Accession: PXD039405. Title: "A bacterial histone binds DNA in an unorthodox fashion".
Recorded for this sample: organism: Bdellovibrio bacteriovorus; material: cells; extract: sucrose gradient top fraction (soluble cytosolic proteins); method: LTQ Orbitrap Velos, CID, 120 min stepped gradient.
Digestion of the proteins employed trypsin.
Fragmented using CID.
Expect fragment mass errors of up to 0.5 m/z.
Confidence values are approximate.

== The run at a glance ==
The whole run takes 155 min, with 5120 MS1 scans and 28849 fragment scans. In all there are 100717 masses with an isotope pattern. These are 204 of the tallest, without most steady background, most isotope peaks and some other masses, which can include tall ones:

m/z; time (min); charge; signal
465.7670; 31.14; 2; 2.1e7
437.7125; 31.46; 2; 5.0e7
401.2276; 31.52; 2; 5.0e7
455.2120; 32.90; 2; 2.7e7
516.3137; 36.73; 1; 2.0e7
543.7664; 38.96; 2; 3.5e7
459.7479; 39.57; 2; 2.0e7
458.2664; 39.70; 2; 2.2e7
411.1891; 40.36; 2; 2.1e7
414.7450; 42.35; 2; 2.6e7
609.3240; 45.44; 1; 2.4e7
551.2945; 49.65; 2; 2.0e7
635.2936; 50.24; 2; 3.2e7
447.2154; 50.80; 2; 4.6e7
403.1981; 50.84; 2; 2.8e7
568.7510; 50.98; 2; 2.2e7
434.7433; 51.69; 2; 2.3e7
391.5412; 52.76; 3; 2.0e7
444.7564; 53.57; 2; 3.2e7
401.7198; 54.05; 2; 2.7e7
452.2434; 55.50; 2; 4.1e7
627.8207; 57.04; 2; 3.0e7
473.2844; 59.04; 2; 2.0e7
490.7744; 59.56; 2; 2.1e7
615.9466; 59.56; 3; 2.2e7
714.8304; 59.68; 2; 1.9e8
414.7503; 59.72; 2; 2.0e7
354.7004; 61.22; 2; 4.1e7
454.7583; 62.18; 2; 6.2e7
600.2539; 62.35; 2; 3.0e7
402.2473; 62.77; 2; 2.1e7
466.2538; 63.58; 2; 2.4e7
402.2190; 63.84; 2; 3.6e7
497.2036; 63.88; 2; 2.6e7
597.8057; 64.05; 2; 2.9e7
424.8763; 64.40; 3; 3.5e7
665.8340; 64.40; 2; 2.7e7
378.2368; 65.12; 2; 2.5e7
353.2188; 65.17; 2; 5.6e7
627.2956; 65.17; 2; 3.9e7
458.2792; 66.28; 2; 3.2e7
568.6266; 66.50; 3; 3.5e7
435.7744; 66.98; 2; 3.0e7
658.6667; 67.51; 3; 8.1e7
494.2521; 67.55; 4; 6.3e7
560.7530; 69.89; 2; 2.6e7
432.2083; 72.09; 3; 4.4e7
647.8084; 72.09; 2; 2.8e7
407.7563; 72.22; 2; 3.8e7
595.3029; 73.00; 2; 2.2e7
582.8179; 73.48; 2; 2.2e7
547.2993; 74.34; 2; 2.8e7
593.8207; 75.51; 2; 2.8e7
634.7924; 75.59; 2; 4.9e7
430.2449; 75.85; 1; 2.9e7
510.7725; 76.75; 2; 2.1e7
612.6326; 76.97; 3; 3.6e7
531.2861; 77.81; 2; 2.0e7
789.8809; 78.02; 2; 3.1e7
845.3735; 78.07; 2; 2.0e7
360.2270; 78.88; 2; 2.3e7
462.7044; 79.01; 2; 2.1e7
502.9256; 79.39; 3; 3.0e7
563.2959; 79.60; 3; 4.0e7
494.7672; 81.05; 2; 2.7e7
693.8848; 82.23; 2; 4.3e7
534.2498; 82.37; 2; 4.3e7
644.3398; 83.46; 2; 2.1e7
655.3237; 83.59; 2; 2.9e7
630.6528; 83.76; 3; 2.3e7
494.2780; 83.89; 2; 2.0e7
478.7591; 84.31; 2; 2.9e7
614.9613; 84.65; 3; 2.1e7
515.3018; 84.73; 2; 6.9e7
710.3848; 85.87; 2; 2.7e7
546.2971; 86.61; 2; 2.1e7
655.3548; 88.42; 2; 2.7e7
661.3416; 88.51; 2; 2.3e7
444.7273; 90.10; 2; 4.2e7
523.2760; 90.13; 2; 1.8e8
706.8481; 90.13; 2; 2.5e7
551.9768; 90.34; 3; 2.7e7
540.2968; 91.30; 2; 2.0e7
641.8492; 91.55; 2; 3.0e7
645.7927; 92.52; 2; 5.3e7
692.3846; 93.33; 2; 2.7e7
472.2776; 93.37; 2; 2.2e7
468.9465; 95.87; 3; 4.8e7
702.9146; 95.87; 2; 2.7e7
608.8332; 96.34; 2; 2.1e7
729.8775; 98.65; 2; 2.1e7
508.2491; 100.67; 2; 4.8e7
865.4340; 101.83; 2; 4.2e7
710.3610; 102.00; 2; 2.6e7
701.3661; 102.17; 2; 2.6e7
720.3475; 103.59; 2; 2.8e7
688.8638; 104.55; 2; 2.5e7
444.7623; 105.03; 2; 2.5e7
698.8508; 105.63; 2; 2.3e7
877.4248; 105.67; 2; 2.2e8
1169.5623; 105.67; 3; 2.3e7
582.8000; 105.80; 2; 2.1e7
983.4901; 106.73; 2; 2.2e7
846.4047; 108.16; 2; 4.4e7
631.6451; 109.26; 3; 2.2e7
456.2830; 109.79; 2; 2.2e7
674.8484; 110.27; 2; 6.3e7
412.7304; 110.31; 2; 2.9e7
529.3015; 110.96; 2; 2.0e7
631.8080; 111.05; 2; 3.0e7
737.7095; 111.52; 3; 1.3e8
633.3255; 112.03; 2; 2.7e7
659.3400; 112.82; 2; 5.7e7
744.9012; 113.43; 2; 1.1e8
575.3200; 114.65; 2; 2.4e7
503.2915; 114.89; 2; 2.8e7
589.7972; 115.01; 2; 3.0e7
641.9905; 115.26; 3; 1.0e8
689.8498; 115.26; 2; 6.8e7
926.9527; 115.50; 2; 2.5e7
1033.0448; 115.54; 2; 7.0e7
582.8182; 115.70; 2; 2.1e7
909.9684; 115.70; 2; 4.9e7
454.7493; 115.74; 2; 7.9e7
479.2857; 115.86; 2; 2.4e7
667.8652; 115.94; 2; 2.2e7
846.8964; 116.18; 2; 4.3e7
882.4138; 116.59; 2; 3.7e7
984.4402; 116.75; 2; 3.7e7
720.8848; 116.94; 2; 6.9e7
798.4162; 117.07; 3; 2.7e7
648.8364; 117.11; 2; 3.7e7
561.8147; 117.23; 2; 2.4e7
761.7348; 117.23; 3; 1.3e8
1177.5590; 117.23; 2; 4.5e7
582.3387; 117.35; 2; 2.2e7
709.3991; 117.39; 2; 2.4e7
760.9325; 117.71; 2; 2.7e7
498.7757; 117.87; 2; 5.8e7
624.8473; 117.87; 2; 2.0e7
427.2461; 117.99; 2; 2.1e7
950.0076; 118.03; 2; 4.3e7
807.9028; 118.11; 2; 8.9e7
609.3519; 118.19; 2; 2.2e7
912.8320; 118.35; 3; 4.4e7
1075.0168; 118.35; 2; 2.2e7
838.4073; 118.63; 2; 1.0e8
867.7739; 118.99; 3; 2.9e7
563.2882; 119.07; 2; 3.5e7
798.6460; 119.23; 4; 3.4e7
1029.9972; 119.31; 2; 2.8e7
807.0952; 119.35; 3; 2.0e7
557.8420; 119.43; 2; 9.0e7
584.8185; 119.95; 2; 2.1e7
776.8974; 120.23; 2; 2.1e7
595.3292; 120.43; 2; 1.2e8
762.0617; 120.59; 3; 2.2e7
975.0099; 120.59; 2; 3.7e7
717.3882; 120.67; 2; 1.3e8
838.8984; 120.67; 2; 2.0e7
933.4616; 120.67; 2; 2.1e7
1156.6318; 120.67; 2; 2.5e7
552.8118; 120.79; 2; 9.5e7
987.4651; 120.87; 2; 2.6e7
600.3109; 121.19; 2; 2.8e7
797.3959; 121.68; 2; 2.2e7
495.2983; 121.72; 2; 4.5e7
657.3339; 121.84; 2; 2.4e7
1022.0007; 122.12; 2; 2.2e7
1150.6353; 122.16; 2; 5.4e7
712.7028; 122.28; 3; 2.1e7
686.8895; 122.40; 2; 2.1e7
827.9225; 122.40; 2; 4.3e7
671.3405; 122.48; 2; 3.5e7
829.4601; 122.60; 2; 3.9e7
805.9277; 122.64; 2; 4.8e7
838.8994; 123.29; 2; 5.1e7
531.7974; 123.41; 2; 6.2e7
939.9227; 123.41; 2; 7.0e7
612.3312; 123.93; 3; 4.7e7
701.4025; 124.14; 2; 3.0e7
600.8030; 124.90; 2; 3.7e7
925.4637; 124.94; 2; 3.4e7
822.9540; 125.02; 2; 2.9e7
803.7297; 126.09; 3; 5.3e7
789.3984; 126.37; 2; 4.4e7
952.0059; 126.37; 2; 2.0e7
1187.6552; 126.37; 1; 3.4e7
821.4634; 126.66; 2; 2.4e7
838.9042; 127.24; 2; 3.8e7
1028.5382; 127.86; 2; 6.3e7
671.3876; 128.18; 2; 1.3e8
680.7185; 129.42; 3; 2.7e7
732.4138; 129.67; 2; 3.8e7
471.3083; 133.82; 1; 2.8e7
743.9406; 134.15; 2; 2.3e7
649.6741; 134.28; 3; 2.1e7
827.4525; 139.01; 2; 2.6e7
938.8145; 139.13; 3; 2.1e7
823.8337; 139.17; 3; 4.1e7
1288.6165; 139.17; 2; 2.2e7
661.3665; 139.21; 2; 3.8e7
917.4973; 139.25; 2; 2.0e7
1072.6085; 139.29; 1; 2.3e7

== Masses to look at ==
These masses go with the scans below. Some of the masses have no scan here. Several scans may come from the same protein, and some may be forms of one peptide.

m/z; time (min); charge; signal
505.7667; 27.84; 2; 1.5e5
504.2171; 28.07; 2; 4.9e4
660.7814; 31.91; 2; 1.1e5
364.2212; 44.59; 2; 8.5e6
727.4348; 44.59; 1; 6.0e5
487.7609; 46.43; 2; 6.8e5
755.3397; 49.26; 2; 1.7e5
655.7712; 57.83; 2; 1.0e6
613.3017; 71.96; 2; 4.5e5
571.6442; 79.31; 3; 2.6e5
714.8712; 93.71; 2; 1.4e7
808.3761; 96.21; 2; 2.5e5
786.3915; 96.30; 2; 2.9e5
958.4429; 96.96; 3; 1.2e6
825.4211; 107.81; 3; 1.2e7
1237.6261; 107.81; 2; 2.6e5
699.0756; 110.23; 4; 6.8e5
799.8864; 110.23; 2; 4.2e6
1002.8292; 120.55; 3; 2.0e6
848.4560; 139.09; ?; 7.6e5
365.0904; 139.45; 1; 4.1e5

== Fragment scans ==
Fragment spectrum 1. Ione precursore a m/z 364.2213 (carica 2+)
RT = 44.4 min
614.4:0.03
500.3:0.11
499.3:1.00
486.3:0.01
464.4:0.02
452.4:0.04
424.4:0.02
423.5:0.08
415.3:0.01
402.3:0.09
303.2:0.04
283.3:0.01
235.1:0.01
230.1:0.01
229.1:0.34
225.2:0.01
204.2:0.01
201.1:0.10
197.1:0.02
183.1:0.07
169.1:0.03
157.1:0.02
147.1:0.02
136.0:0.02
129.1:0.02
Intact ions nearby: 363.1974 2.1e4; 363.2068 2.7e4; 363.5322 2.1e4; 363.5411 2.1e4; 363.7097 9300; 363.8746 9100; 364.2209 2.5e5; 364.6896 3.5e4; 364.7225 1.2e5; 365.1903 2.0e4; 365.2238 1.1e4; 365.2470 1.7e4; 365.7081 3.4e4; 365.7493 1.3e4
Fragment assignments: 147.1 is y1; 204.2 is y2; 303.2 is y3; 402.3 is y4; 499.3 is y5; 614.4 is y6; 229.1 is b2; 201.1 is a2; 500.3 is y5+i
Top hit: LDPVVGK (99%)
From: Uncharacterized protein (Bd2058, Q6MLF3)

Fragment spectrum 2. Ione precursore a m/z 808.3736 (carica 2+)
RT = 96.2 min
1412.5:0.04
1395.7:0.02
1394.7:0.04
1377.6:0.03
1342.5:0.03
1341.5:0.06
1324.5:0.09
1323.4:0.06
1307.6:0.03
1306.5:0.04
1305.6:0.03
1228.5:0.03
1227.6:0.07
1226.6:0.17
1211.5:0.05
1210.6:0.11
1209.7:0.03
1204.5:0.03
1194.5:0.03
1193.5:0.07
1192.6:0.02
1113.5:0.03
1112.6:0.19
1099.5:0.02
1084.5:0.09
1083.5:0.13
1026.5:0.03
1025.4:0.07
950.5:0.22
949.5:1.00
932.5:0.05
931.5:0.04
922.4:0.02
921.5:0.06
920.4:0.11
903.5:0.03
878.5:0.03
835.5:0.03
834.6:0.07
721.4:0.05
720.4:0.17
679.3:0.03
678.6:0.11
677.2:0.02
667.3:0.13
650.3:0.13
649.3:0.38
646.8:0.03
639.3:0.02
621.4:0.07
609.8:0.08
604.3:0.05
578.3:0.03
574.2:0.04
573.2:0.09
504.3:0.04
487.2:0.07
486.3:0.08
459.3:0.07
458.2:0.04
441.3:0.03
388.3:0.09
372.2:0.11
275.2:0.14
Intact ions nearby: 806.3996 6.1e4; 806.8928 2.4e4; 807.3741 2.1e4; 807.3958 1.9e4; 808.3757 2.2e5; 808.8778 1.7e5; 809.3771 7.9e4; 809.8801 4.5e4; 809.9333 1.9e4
Fragment assignments: 275.2 is y3; 388.3 is y4; 459.3 is y5; 573.2 is y6; 720.4 is y7; 834.6 is y8; 949.5 is y9; 1112.6 is y10; 1226.6 is y11; 504.3 is b4; 667.3 is b5; 1341.5 is b11; 441.3 is y5-H2O; 931.5 is y9-H2O; 932.5 is y9-NH3; 372.2 is b3-H2O; 486.3 is b4-H2O; 649.3 is b5-H2O; 878.5 is b7-H2O; 1025.4 is b8-H2O; 1210.6 is b10-H2O; 1324.5 is b11-NH3; 1394.7 is b12-H2O; 639.3 is a5; 574.2 is y6+i; 721.4 is y7+i; 835.5 is y8+i; 950.5 is y9+i; 1113.5 is y10+i; 1227.6 is y11+i; 1342.5 is b11+i
Top hit: ELM[Oxidation]NYN[Deamidated]NFNAIAGK (55%); alternatively ELM[Oxidation]NYNN[Deamidated]FNAIAGK (35%)
From: Uncharacterized protein (Bd2058, Q6MLF3)

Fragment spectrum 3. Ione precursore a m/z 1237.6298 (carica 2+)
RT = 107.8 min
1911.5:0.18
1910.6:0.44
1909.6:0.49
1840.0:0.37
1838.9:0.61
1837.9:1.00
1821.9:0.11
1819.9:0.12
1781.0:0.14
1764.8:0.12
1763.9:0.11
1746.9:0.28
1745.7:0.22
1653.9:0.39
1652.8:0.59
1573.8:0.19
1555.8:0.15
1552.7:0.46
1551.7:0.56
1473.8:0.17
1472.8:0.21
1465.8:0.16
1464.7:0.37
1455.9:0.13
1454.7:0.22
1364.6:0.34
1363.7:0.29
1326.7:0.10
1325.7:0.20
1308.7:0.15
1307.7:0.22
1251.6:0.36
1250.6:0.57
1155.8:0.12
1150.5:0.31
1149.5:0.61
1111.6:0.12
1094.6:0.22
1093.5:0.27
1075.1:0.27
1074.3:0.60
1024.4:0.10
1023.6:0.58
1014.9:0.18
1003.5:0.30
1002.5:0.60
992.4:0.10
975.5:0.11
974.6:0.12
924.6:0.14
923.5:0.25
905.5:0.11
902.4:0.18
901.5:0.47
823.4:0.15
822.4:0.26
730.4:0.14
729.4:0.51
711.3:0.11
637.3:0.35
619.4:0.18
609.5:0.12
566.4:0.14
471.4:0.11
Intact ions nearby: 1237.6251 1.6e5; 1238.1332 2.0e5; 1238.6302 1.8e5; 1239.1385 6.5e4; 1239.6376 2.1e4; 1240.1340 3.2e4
Fragment assignments: 471.4 is y4; 729.4 is y6; 901.5 is y8; 1002.5 is y9; 1149.5 is y10; 1250.6 is y11; 1363.7 is y12; 1464.7 is y13; 1551.7 is y14; 1652.8 is y15; 1837.9 is y17; 1023.6 is y19(2+); 1074.3 is y20(2+); 566.4 is b5; 637.3 is b6; 822.4 is b8; 923.5 is b9; 1111.6 is b11; 1325.7 is b13; 1472.8 is b14; 1573.8 is b15; 1745.7 is b17; 711.3 is y6-H2O; 1763.9 is y16-NH3; 1819.9 is y17-H2O; 619.4 is b6-H2O; 905.5 is b9-H2O; 992.4 is b10-H2O; 1093.5 is b11-H2O; 1307.7 is b13-H2O; 1454.7 is b14-H2O; 1555.8 is b15-H2O; 730.4 is y6+i; 823.4 is b8+i; 902.4 is y8+i; 924.6 is b9+i; 1003.5 is y9+i; 1094.6 is b11-H2O+i; 1150.5 is y10+i; 1251.6 is y11+i; 1308.7 is b13-H2O+i; 1326.7 is b13+i; 1465.8 is y13+i; 1473.8 is b14+i; 1552.7 is y14+i; 1653.9 is y15+i; 1746.9 is b17+i; 1764.8 is y16-NH3+i; 1838.9 is y17+i
Top hit: LTLTHAGQTSTLTFTGDEENPLK (99%)
From: Uncharacterized protein (Bd2058, Q6MLF3)

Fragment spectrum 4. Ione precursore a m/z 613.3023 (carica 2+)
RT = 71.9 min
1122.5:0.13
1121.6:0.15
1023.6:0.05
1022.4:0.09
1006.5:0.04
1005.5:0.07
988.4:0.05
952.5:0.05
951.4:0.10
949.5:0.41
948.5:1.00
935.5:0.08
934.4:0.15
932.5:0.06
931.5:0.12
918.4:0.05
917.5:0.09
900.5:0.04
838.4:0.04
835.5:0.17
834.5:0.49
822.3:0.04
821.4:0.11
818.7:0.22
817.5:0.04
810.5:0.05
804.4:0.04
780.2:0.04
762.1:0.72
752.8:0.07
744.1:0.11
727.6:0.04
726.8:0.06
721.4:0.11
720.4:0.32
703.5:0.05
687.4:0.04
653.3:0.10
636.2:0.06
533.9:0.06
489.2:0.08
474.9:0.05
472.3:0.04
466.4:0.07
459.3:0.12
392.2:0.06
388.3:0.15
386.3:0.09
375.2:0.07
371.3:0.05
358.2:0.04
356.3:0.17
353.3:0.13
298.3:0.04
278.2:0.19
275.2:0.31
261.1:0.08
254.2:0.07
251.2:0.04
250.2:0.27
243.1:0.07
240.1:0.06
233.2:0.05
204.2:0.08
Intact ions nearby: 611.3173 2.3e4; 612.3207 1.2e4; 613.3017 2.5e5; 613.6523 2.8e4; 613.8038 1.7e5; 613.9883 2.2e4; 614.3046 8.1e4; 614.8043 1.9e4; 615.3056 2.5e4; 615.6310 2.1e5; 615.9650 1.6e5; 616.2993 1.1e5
Fragment assignments: 204.2 is y2; 275.2 is y3; 388.3 is y4; 459.3 is y5; 720.4 is y7; 834.5 is y8; 948.5 is y9; 474.9 is y9(2+); 278.2 is b2; 392.2 is b3; 653.3 is b5; 838.4 is b7; 951.4 is b8; 1022.4 is b9; 371.3 is y4-NH3; 703.5 is y7-NH3; 817.5 is y8-NH3; 931.5 is y9-NH3; 261.1 is b2-NH3; 375.2 is b3-NH3; 489.2 is b4-NH3; 636.2 is b5-NH3; 821.4 is b7-NH3; 934.4 is b8-NH3; 1005.5 is b9-NH3; 250.2 is a2; 810.5 is a7; 721.4 is y7+i; 822.3 is b7-NH3+i; 835.5 is y8+i; 932.5 is y9-NH3+i; 935.5 is b8-NH3+i; 949.5 is y9+i; 952.5 is b8+i; 1006.5 is b9-NH3+i; 1023.6 is b9+i
Top hit: NYNNFNAIAGK (99%)
From: Uncharacterized protein (Bd2058, Q6MLF3)

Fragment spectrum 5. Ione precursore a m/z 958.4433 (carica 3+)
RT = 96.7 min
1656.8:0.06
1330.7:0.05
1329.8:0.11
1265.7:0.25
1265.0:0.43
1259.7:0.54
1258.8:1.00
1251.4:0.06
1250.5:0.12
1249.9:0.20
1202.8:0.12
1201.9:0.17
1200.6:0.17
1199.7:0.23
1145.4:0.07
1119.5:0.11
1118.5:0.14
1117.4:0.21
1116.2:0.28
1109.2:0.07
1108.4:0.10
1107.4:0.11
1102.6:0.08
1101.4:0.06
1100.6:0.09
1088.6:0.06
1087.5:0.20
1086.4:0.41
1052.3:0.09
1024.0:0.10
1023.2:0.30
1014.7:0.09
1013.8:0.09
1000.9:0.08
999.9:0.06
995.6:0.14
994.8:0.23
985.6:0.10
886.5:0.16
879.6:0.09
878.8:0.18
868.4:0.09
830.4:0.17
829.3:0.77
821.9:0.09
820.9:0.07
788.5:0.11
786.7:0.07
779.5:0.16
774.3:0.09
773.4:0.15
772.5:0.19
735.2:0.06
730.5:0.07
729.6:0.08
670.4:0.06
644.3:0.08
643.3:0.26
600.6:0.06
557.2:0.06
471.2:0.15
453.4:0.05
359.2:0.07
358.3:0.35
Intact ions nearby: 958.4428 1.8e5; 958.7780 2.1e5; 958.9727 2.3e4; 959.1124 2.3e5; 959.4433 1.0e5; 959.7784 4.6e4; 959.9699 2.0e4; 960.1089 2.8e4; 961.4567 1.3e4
Fragment assignments: 358.3 is y4; 471.2 is y5; 643.3 is y7; 772.5 is y8; 829.3 is y9; 886.5 is y10; 1086.4 is y12; 1199.7 is y13; 600.6 is y13(2+); 786.7 is y16(2+); 878.8 is y18(2+); 999.9 is y20(2+); 1265.0 is y25(2+); 788.5 is b14(2+); 994.8 is b18(2+); 1023.2 is b19(2+); 1116.2 is b21(2+); 1201.9 is b23(2+); 1258.8 is b24(2+); 453.4 is y5-H2O; 868.4 is y10-H2O; 820.9 is y17-H2O(2+); 1100.6 is b10-H2O; 779.5 is b14-H2O(2+); 1656.8 is b15-H2O; 985.6 is b18-H2O(2+); 359.2 is y4+i; 644.3 is y7+i; 830.4 is y9+i; 1087.5 is y12+i; 1200.6 is y13+i
Top hit: ESEPSESESRPSC[Carbamidomethyl]LVIEAGGEGDLPGGK (99%)
From: Uncharacterized protein (Bd2058, Q6MLF3)

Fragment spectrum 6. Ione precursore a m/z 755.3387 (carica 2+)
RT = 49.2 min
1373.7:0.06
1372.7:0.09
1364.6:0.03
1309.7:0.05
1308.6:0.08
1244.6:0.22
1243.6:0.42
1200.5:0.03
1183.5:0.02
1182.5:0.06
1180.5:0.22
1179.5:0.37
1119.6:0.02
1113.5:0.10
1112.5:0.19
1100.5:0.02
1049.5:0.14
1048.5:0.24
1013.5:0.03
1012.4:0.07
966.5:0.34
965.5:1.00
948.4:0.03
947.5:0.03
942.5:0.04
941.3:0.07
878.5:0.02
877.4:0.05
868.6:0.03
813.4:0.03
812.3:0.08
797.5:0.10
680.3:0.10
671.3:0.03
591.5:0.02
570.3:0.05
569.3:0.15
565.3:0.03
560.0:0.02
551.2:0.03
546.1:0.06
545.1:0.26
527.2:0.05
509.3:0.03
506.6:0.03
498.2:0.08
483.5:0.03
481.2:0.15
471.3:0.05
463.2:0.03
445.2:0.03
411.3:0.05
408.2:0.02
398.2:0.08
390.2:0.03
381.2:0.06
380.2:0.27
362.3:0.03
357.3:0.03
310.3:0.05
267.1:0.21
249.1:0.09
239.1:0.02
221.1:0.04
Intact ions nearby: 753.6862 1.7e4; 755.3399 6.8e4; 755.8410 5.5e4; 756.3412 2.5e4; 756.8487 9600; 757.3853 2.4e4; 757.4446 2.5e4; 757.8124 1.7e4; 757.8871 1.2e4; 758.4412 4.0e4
Fragment assignments: 310.3 is y2; 411.3 is y3; 498.2 is y4; 569.3 is y5; 797.5 is y7; 965.5 is y9; 1112.5 is y10; 1243.6 is y11; 1372.7 is y12; 267.1 is b2; 398.2 is b3; 545.1 is b4; 812.3 is b7; 941.3 is b8; 1012.4 is b9; 1200.5 is b11; 481.2 is y4-NH3; 551.2 is y5-H2O; 680.3 is y6-H2O; 947.5 is y9-H2O; 948.4 is y9-NH3; 249.1 is b2-H2O; 380.2 is b3-H2O; 527.2 is b4-H2O; 1182.5 is b11-H2O; 239.1 is a2; 381.2 is b3-H2O+i; 546.1 is b4+i; 570.3 is y5+i; 813.4 is b7+i; 942.5 is b8+i; 966.5 is y9+i; 1013.5 is b9+i; 1113.5 is y10+i; 1183.5 is b11-H2O+i; 1244.6 is y11+i; 1373.7 is y12+i
Top hit: HEMM[Oxidation]PAVEASTYK (99%)
From: Uncharacterized protein (Bd2058, Q6MLF3)

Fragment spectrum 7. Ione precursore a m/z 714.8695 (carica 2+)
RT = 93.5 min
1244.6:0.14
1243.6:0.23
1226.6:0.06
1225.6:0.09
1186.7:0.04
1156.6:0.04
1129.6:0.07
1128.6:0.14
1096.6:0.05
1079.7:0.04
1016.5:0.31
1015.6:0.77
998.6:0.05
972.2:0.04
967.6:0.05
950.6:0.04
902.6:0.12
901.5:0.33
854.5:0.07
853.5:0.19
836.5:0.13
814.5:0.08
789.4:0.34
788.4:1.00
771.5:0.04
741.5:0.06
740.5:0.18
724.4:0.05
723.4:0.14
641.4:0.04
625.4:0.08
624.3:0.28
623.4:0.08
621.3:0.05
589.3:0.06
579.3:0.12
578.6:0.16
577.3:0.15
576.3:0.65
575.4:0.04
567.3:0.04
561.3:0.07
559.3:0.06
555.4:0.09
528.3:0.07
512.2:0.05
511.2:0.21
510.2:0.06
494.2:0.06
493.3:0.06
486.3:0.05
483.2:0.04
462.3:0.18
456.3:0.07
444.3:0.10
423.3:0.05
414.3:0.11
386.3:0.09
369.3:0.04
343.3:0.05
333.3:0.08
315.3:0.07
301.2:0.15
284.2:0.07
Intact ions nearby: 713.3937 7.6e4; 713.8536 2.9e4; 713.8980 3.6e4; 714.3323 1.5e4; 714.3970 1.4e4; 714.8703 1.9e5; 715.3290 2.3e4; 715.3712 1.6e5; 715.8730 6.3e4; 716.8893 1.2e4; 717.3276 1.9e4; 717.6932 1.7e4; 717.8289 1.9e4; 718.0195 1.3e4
Fragment assignments: 333.3 is y3; 462.3 is y4; 576.3 is y5; 788.4 is y7; 901.5 is y8; 1015.6 is y9; 1128.6 is y10; 1243.6 is y11; 301.2 is b3; 414.3 is b4; 528.3 is b5; 641.4 is b6; 740.5 is b7; 853.5 is b8; 967.6 is b9; 1096.6 is b10; 1225.6 is b11; 315.3 is y3-H2O; 444.3 is y4-H2O; 559.3 is y5-NH3; 771.5 is y7-NH3; 998.6 is y9-NH3; 284.2 is b3-NH3; 510.2 is b5-H2O; 511.2 is b5-NH3; 624.3 is b6-NH3; 723.4 is b7-NH3; 836.5 is b8-NH3; 950.6 is b9-NH3; 1079.7 is b10-NH3; 512.2 is b5-NH3+i; 577.3 is y5+i; 625.4 is b6-NH3+i; 724.4 is b7-NH3+i; 741.5 is b7+i; 789.4 is y7+i; 854.5 is b8+i; 902.6 is y8+i; 1016.5 is y9+i; 1129.6 is y10+i; 1244.6 is y11+i
Top hit: GQDINLVLNEEGK (99%)
From: Uncharacterized protein (Bd2058, Q6MLF3)

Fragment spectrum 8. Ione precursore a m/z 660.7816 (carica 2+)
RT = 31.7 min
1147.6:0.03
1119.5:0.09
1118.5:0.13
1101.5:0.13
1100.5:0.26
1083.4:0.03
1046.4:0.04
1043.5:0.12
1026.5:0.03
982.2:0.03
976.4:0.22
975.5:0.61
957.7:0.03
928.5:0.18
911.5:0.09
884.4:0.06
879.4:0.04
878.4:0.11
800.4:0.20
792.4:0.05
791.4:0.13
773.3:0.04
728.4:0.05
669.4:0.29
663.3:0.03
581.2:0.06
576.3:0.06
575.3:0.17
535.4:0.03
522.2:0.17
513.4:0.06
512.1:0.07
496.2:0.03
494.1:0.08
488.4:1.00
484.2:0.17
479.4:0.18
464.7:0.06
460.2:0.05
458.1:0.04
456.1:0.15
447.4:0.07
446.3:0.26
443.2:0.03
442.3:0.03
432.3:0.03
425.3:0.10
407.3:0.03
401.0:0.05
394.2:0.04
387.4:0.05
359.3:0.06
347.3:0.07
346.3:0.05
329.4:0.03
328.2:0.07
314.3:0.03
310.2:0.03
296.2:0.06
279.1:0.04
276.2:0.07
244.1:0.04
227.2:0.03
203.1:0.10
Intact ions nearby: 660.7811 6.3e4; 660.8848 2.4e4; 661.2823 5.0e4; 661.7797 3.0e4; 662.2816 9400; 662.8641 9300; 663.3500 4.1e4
Fragment assignments: 203.1 is y2; 359.3 is y3; 446.3 is y4; 575.3 is y5; 791.4 is y7; 878.4 is y8; 975.5 is y9; 488.4 is y9(2+); 346.3 is b3; 443.2 is b4; 1118.5 is b10; 773.3 is y7-H2O; 479.4 is y9-H2O(2+); 328.2 is b3-H2O; 425.3 is b4-H2O; 512.1 is b5-H2O; 728.4 is b7-H2O; 1100.5 is b10-H2O; 447.4 is y4+i; 576.3 is y5+i; 792.4 is y7+i; 879.4 is y8+i; 976.4 is y9+i; 1119.5 is b10+i
Top hit: ESEPSESESRPS (99%)
From: Uncharacterized protein (Bd2058, Q6MLF3)

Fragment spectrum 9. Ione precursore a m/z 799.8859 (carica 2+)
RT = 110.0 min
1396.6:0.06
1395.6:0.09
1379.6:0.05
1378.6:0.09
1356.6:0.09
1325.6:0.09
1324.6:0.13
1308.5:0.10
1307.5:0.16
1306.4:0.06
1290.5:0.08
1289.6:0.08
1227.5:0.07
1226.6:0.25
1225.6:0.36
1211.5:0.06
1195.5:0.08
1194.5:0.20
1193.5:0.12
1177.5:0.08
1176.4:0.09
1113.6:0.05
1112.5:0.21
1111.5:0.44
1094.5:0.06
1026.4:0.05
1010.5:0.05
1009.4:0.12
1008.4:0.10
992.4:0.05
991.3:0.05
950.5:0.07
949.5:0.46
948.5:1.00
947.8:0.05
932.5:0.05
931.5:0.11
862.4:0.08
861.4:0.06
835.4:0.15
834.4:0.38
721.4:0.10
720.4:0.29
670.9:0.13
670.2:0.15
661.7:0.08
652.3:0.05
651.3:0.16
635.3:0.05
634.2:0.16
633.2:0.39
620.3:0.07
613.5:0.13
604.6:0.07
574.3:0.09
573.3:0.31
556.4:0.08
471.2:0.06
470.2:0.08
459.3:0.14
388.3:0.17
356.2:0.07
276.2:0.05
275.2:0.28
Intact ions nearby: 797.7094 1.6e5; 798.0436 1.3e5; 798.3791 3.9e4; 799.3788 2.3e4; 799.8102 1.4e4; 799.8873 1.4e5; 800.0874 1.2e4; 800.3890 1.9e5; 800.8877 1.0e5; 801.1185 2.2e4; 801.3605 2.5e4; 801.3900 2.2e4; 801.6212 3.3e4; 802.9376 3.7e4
Relative to scan 4, this peptide measures about 373.17 Da heavier. Recurring here: that scan's y3, y4, y5, y7, y8 and y9. Moved by the same mass: that scan's b2 to 651.3 (b5 here), b5 to 1026.4 (b8 here), b7 to 1211.5 (b10 here), b8 to 1324.6 (b11 here), b9 to 1395.6 (b12 here).
Fragment assignments: 275.2 is y3; 388.3 is y4; 459.3 is y5; 573.3 is y6; 720.4 is y7; 834.4 is y8; 948.5 is y9; 1111.5 is y10; 1225.6 is y11; 613.5 is y11(2+); 1356.6 is y12; 651.3 is b5; 1026.4 is b8; 1211.5 is b10; 1324.6 is b11; 1395.6 is b12; 931.5 is y9-NH3; 1094.5 is y10-NH3; 356.2 is b3-H2O; 470.2 is b4-H2O; 633.2 is b5-H2O; 861.4 is b7-H2O; 862.4 is b7-NH3; 1008.4 is b8-H2O; 1009.4 is b8-NH3; 1193.5 is b10-H2O; 1194.5 is b10-NH3; 1307.5 is b11-NH3; 1378.6 is b12-NH3; 574.3 is y6+i; 652.3 is b5+i; 721.4 is y7+i; 835.4 is y8+i; 932.5 is y9-NH3+i; 949.5 is y9+i; 1010.5 is b8-NH3+i; 1112.5 is y10+i; 1195.5 is b10-NH3+i; 1226.6 is y11+i; 1308.5 is b11-NH3+i; 1325.6 is b11+i; 1379.6 is b12-NH3+i; 1396.6 is b12+i
Top hit: ELMNYNNFNAIAGK (99%)
From: Uncharacterized protein (Bd2058, Q6MLF3)

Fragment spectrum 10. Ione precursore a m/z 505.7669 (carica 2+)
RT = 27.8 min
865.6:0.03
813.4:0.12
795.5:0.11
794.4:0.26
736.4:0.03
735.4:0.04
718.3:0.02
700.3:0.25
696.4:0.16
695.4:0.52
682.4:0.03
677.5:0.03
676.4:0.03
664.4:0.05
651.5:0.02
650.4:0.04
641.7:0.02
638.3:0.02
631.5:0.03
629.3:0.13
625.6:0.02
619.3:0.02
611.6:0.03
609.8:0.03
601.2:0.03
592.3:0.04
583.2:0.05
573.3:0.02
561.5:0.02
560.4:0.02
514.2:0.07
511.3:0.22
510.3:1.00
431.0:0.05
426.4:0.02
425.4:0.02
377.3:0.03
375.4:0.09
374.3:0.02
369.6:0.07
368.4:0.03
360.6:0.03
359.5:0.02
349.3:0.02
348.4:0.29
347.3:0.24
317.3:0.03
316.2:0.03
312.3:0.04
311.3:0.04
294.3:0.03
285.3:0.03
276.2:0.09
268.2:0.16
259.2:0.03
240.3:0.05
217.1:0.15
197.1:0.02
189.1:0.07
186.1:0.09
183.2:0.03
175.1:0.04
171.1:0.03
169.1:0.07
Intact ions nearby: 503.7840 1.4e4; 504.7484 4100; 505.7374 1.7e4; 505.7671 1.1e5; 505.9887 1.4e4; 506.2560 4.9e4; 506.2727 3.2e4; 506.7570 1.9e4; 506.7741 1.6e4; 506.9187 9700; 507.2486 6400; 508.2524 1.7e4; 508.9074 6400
Fragment assignments: 175.1 is y1; 276.2 is y2; 347.3 is y3; 510.3 is y4; 695.4 is y5; 348.4 is y5(2+); 794.4 is y6; 217.1 is b2; 316.2 is b3; 664.4 is b5; 735.4 is b6; 259.2 is y2-NH3; 718.3 is b6-NH3; 189.1 is a2; 511.3 is y4+i; 696.4 is y5+i; 795.5 is y6+i
Top hit: SEVK[Carbamidomethyl]YATR (90%)
From: Uncharacterized protein (Bd2058, Q6MLF3)

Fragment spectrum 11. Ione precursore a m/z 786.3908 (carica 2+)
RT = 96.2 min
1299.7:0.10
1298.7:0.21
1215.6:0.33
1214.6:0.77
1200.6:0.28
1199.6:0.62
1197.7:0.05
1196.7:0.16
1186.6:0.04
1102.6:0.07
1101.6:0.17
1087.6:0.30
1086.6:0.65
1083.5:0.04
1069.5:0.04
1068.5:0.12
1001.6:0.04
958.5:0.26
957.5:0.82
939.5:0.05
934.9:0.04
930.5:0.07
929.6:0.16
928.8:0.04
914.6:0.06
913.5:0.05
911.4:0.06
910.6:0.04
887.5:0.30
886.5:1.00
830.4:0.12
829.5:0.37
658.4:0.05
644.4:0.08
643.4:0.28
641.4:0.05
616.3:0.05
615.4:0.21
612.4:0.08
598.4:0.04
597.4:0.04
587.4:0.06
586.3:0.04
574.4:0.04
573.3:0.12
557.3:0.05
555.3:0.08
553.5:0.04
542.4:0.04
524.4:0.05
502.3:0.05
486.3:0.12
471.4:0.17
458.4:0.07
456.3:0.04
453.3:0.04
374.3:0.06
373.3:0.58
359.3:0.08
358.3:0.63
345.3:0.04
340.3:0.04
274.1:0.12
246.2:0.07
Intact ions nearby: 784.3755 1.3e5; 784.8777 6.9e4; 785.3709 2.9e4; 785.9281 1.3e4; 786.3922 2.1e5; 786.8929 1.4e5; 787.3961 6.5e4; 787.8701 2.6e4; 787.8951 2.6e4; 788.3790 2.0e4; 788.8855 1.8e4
Compared with scan 5, the neutral mass is about 1301.54 Da lighter. The peaks in common include scan 5's y4, y5, y7, y9, y10, y12 and y13.
Fragment assignments: 358.3 is y4; 471.4 is y5; 586.3 is y6; 643.4 is y7; 829.5 is y9; 886.5 is y10; 957.5 is y11; 1086.6 is y12; 1199.6 is y13; 1298.7 is y14; 274.1 is b2; 373.3 is b3; 486.3 is b4; 615.4 is b5; 929.6 is b9; 1101.6 is b11; 1214.6 is b12; 340.3 is y4-H2O; 453.3 is y5-H2O; 939.5 is y11-H2O; 1068.5 is y12-H2O; 597.4 is b5-H2O; 1083.5 is b11-H2O; 1196.7 is b12-H2O; 246.2 is a2; 345.3 is a3; 458.4 is a4; 587.4 is a5; 658.4 is a6; 1186.6 is a12; 359.3 is y4+i; 374.3 is b3+i; 616.3 is b5+i; 644.4 is y7+i; 830.4 is y9+i; 887.5 is y10+i; 930.5 is b9+i; 958.5 is y11+i; 1087.6 is y12+i; 1102.6 is b11+i; 1197.7 is b12-H2O+i; 1200.6 is y13+i; 1215.6 is b12+i; 1299.7 is y14+i
Top hit: C[Carbamidomethyl]LVIEAGGEGDLPGGK (99%)
From: Uncharacterized protein (Bd2058, Q6MLF3)

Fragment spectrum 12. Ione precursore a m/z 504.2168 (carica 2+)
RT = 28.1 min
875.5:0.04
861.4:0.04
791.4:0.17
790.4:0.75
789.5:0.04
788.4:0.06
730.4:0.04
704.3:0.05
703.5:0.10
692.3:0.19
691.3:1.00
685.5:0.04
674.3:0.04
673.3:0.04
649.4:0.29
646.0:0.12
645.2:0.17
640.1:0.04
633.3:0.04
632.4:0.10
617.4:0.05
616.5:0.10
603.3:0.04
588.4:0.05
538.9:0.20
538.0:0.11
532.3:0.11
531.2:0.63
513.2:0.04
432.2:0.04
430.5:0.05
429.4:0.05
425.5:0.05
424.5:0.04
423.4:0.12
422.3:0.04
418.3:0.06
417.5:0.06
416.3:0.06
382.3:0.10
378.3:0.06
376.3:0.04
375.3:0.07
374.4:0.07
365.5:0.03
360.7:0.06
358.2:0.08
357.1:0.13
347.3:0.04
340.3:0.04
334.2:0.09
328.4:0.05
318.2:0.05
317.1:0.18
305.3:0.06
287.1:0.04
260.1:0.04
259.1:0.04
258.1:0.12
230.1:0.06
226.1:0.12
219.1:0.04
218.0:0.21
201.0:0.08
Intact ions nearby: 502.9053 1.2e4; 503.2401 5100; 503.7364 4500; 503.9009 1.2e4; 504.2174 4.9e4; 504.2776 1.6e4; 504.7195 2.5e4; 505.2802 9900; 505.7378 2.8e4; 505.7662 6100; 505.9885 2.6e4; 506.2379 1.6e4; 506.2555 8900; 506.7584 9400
Fragment assignments: 305.3 is y3; 531.2 is y5; 691.3 is y6; 790.4 is y7; 218.0 is b2; 317.1 is b3; 861.4 is b8; 230.1 is y2-H2O; 287.1 is y3-H2O; 513.2 is y5-H2O; 673.3 is y6-H2O; 674.3 is y6-NH3; 532.3 is y5+i; 692.3 is y6+i; 791.4 is y7+i
Top hit: GC[Carbamidomethyl]VC[Carbamidomethyl]PEGTK (85%); alternatively anything else (15%)
From: Uncharacterized protein (Bd2058, Q6MLF3)

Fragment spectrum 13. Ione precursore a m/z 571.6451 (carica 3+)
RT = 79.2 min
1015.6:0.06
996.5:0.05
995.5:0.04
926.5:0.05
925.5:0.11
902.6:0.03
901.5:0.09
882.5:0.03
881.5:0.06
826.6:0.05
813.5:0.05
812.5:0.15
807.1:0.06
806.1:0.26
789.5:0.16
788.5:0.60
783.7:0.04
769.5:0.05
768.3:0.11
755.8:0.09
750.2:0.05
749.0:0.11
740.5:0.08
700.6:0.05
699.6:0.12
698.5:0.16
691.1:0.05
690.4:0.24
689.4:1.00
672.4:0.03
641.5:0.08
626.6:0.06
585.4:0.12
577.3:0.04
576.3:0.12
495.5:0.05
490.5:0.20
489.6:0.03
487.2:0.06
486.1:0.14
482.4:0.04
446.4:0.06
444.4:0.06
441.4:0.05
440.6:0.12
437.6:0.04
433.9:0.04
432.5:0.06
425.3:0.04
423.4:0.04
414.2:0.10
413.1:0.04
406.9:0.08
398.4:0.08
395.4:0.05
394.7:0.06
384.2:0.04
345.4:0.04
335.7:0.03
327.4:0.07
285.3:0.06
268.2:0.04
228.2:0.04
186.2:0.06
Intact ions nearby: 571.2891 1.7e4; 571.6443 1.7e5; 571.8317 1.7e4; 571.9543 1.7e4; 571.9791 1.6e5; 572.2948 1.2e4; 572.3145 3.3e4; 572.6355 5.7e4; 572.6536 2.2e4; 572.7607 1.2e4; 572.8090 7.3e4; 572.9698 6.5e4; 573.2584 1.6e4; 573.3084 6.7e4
Against scan 7, this peptide measures about 284.19 Da heavier. The peaks in common include scan 7's y5, y7, y8 and y9. Shifted by that mass: scan 7's b3 to 585.4 (b5 here), b4 to 698.5 (b6 here), b5 to 812.5 (b7 here), b6 to 925.5 (b8 here).
Fragment assignments: 576.3 is y5; 689.4 is y6; 788.5 is y7; 394.7 is y7(2+); 901.5 is y8; 1015.6 is y9; 285.3 is b2; 585.4 is b5; 698.5 is b6; 812.5 is b7; 406.9 is b7(2+); 925.5 is b8; 626.6 is b11(2+); 691.1 is b12(2+); 755.8 is b13(2+); 186.2 is y2-H2O; 672.4 is y6-NH3; 268.2 is b2-NH3; 577.3 is y5+i; 690.4 is y6+i; 789.5 is y7+i; 813.5 is b7+i; 902.6 is y8+i; 926.5 is b8+i
Top hit: VK[Carbamidomethyl]GQDINLVLNEEGK (70%); alternatively VKGQD[Carbamidomethyl]INLVLNEEGK (15%)
From: Uncharacterized protein (Bd2058, Q6MLF3)

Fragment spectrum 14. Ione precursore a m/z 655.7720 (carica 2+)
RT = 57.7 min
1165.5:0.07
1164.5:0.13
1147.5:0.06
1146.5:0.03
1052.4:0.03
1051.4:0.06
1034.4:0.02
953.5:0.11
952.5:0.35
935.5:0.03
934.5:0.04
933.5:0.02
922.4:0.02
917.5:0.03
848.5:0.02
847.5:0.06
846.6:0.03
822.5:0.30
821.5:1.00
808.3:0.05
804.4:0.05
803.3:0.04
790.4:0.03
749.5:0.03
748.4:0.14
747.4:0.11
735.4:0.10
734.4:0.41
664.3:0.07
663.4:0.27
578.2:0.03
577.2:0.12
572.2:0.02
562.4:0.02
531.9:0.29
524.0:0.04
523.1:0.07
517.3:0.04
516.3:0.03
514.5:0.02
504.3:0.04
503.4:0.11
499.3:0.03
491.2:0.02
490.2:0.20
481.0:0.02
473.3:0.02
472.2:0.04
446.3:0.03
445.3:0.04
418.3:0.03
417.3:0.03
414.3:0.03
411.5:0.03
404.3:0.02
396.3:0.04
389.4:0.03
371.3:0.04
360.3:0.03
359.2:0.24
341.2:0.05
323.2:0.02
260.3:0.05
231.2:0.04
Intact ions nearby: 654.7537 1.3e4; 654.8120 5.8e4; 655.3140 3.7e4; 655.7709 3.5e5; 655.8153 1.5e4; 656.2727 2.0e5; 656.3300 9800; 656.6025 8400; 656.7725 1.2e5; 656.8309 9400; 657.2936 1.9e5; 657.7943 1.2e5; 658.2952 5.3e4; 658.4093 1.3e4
Fragment assignments: 260.3 is y2; 389.4 is y3; 503.4 is y4; 663.4 is y5; 734.4 is y6; 821.5 is y7; 952.5 is y8; 231.2 is b2; 359.2 is b3; 490.2 is b4; 577.2 is b5; 808.3 is b7; 922.4 is b8; 1051.4 is b9; 1164.5 is b10; 371.3 is y3-H2O; 803.3 is y7-H2O; 804.4 is y7-NH3; 934.5 is y8-H2O; 531.9 is y9-H2O(2+); 341.2 is b3-H2O; 472.2 is b4-H2O; 790.4 is b7-H2O; 1034.4 is b9-NH3; 1146.5 is b10-H2O; 1147.5 is b10-NH3; 360.3 is b3+i; 491.2 is b4+i; 504.3 is y4+i; 578.2 is b5+i; 664.3 is y5+i; 735.4 is y6+i; 822.5 is y7+i; 953.5 is y8+i; 1052.4 is b9+i; 1165.5 is b10+i
Top hit: DDQMSAC[Carbamidomethyl]NEIK (99%)
From: Uncharacterized protein (Bd2058, Q6MLF3)

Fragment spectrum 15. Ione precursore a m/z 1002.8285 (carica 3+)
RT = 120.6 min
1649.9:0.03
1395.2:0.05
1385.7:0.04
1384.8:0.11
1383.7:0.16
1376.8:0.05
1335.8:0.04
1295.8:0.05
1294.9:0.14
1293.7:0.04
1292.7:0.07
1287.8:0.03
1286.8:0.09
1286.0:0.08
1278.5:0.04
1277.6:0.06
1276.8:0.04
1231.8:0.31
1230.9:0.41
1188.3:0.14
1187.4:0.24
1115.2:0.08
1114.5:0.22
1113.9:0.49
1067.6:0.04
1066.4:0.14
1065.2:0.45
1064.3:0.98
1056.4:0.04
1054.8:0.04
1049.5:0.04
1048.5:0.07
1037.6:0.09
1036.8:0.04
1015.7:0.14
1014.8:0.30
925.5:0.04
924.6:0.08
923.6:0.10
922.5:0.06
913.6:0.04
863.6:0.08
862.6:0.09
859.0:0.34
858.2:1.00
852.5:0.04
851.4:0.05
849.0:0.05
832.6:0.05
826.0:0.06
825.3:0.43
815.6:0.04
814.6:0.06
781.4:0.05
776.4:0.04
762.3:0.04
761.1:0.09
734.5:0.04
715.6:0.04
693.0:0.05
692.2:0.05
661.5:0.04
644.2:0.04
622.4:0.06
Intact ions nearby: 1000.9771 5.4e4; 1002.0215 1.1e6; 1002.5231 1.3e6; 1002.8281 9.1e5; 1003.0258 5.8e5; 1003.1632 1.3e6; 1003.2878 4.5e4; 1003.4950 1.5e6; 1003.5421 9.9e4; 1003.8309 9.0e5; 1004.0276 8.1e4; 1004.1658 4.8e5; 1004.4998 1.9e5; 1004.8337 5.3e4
Fragment assignments: 622.4 is y5; 851.4 is y8; 1286.8 is y13; 1383.7 is y14; 761.1 is y15(2+); 858.2 is y17(2+); 1014.8 is y20(2+); 1064.3 is y21(2+); 1113.9 is y22(2+); 1187.4 is y23(2+); 1230.9 is y24(2+); 1294.9 is y25(2+); 781.4 is b7; 1066.4 is b10; 1292.7 is b12; 776.4 is y7-H2O; 1114.5 is y11-H2O; 862.6 is b8-H2O; 1048.5 is b10-H2O; 1286.0 is y25-H2O(2+) or y25-NH3(2+); 1067.6 is b10+i; 1287.8 is y13+i; 1293.7 is b12+i; 1384.8 is y14+i
Top hit: AFSLQSFVVSPEPPHPPGPIAGGDC[Carbamidomethyl]SVEK (99%)
From: Uncharacterized protein (Bd2058, Q6MLF3)

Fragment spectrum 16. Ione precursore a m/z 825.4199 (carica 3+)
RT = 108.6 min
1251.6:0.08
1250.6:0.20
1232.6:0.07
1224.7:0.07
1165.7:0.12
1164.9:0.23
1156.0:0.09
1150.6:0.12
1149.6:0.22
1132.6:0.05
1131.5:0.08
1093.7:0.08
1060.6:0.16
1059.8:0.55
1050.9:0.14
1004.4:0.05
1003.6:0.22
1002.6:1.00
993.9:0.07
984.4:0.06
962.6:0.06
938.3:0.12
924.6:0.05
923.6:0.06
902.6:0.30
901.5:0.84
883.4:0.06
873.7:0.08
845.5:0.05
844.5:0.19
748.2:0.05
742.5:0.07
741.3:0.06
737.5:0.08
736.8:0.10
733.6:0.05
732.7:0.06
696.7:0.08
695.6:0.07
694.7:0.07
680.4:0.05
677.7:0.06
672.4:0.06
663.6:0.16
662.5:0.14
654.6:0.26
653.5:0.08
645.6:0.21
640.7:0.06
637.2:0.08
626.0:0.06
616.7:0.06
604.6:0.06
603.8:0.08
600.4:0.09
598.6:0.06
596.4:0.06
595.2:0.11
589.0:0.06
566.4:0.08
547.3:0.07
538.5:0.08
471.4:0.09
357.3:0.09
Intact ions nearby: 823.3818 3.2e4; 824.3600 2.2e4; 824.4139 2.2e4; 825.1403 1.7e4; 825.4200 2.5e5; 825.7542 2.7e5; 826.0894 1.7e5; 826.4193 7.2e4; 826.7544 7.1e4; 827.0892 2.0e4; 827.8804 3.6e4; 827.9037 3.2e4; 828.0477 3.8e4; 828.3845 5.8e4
Same neutral mass as scan 3, in a different charge state. Recurring here: that scan's b5, b9, y4, y8, y9, y10 and y11.
Fragment assignments: 357.3 is y3; 471.4 is y4; 600.4 is y5; 844.5 is y7; 901.5 is y8; 1002.6 is y9; 1149.6 is y10; 1250.6 is y11; 626.0 is y11(2+); 566.4 is b5; 923.6 is b9; 1224.7 is b12; 663.6 is b13(2+); 736.8 is b14(2+); 873.7 is b17(2+); 938.3 is b18(2+); 1059.8 is b20(2+); 1164.9 is b22(2+); 883.4 is y8-H2O; 1131.5 is y10-H2O; 547.3 is b11-H2O(2+); 654.6 is b13-H2O(2+); 845.5 is y7+i; 902.6 is y8+i; 1003.6 is y9+i; 1150.6 is y10+i; 1251.6 is y11+i
Top hit: LTLTHAGQTSTLTFTGDEENPLK (99%)
From: Uncharacterized protein (Bd2058, Q6MLF3)

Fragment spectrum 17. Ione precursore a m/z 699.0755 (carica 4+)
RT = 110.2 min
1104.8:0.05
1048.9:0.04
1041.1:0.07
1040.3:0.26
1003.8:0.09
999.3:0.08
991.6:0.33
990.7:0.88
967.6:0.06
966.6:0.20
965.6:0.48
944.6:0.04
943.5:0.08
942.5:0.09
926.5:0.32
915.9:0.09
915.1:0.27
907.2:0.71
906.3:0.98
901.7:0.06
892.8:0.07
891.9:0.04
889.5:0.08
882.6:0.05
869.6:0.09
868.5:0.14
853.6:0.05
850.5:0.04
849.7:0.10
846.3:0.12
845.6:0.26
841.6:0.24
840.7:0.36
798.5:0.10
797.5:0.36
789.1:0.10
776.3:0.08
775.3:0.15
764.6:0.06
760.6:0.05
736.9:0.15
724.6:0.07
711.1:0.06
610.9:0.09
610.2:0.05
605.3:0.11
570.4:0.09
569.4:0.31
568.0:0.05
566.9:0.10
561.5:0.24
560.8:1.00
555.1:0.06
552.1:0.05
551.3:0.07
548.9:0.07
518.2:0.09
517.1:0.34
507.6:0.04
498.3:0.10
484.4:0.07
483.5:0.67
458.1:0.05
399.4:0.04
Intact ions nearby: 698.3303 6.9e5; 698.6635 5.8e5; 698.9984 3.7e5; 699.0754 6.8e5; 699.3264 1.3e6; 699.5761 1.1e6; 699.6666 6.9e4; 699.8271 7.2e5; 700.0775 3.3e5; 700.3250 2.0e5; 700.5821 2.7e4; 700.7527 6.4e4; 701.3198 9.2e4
Against scan 6, the neutral mass is about 1283.61 Da heavier. Shared peaks include that scan's y4, y5, y7 and y9.
Fragment assignments: 498.3 is y4; 569.4 is y5; 797.5 is y7; 399.4 is y7(2+); 868.5 is y8; 965.6 is y9; 483.5 is y9(2+); 548.9 is y10(2+); 882.6 is y15(2+); 1003.8 is y17(2+); 845.6 is y21(3+); 849.7 is b13(2+); 566.9 is b13(3+); 915.1 is b14(2+); 999.3 is b16(2+); 889.5 is a7 or y22(3+); 570.4 is y5+i; 798.5 is y7+i; 869.6 is y8+i; 966.6 is y9+i
Top hit: QMDQWVELNRHEMMPAVEASTYK (99%)
From: Uncharacterized protein (Bd2058, Q6MLF3)

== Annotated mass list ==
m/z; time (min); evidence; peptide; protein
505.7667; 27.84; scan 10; SEVK[Carbamidomethyl]YATR; Uncharacterized protein (Q6MLF3)
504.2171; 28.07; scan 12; GC[Carbamidomethyl]VC[Carbamidomethyl]PEGTK; Uncharacterized protein (Q6MLF3)
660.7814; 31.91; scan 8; ESEPSESESRPS; Uncharacterized protein (Q6MLF3)
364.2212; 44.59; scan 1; LDPVVGK; Uncharacterized protein (Q6MLF3)
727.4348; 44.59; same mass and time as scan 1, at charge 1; LDPVVGK; Uncharacterized protein (Q6MLF3)
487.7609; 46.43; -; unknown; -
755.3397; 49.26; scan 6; HEMM[Oxidation]PAVEASTYK; Uncharacterized protein (Q6MLF3)
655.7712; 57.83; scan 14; DDQMSAC[Carbamidomethyl]NEIK; Uncharacterized protein (Q6MLF3)
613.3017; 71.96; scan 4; NYNNFNAIAGK; Uncharacterized protein (Q6MLF3)
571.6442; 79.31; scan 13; VK[Carbamidomethyl]GQDINLVLNEEGK (site uncertain); Uncharacterized protein (Q6MLF3)
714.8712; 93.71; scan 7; GQDINLVLNEEGK; Uncharacterized protein (Q6MLF3)
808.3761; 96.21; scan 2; ELM[Oxidation]NYN[Deamidated]NFNAIAGK (site uncertain); Uncharacterized protein (Q6MLF3)
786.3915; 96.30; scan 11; C[Carbamidomethyl]LVIEAGGEGDLPGGK; Uncharacterized protein (Q6MLF3)
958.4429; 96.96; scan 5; ESEPSESESRPSC[Carbamidomethyl]LVIEAGGEGDLPGGK; Uncharacterized protein (Q6MLF3)
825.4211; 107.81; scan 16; LTLTHAGQTSTLTFTGDEENPLK; Uncharacterized protein (Q6MLF3)
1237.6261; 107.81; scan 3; LTLTHAGQTSTLTFTGDEENPLK; Uncharacterized protein (Q6MLF3)
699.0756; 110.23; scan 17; QMDQWVELNRHEMMPAVEASTYK; Uncharacterized protein (Q6MLF3)
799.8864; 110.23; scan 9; ELMNYNNFNAIAGK; Uncharacterized protein (Q6MLF3)
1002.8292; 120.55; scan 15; AFSLQSFVVSPEPPHPPGPIAGGDC[Carbamidomethyl]SVEK; Uncharacterized protein (Q6MLF3)
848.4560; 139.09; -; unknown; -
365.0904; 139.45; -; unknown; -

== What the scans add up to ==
- Scans 1, 2, 3, 4, 5, 6, 7, 8, 9, 10, 11, 12, 13, 14, 15, 16 and 17: 15 peptides of Uncharacterized protein (Bd2058, Q6MLF3). These scans cover residues 87-109, 119-141, 151-164, 168-174, 321-328, 359-373, 413-423, 426-454 and 465-501 of its 621 residues.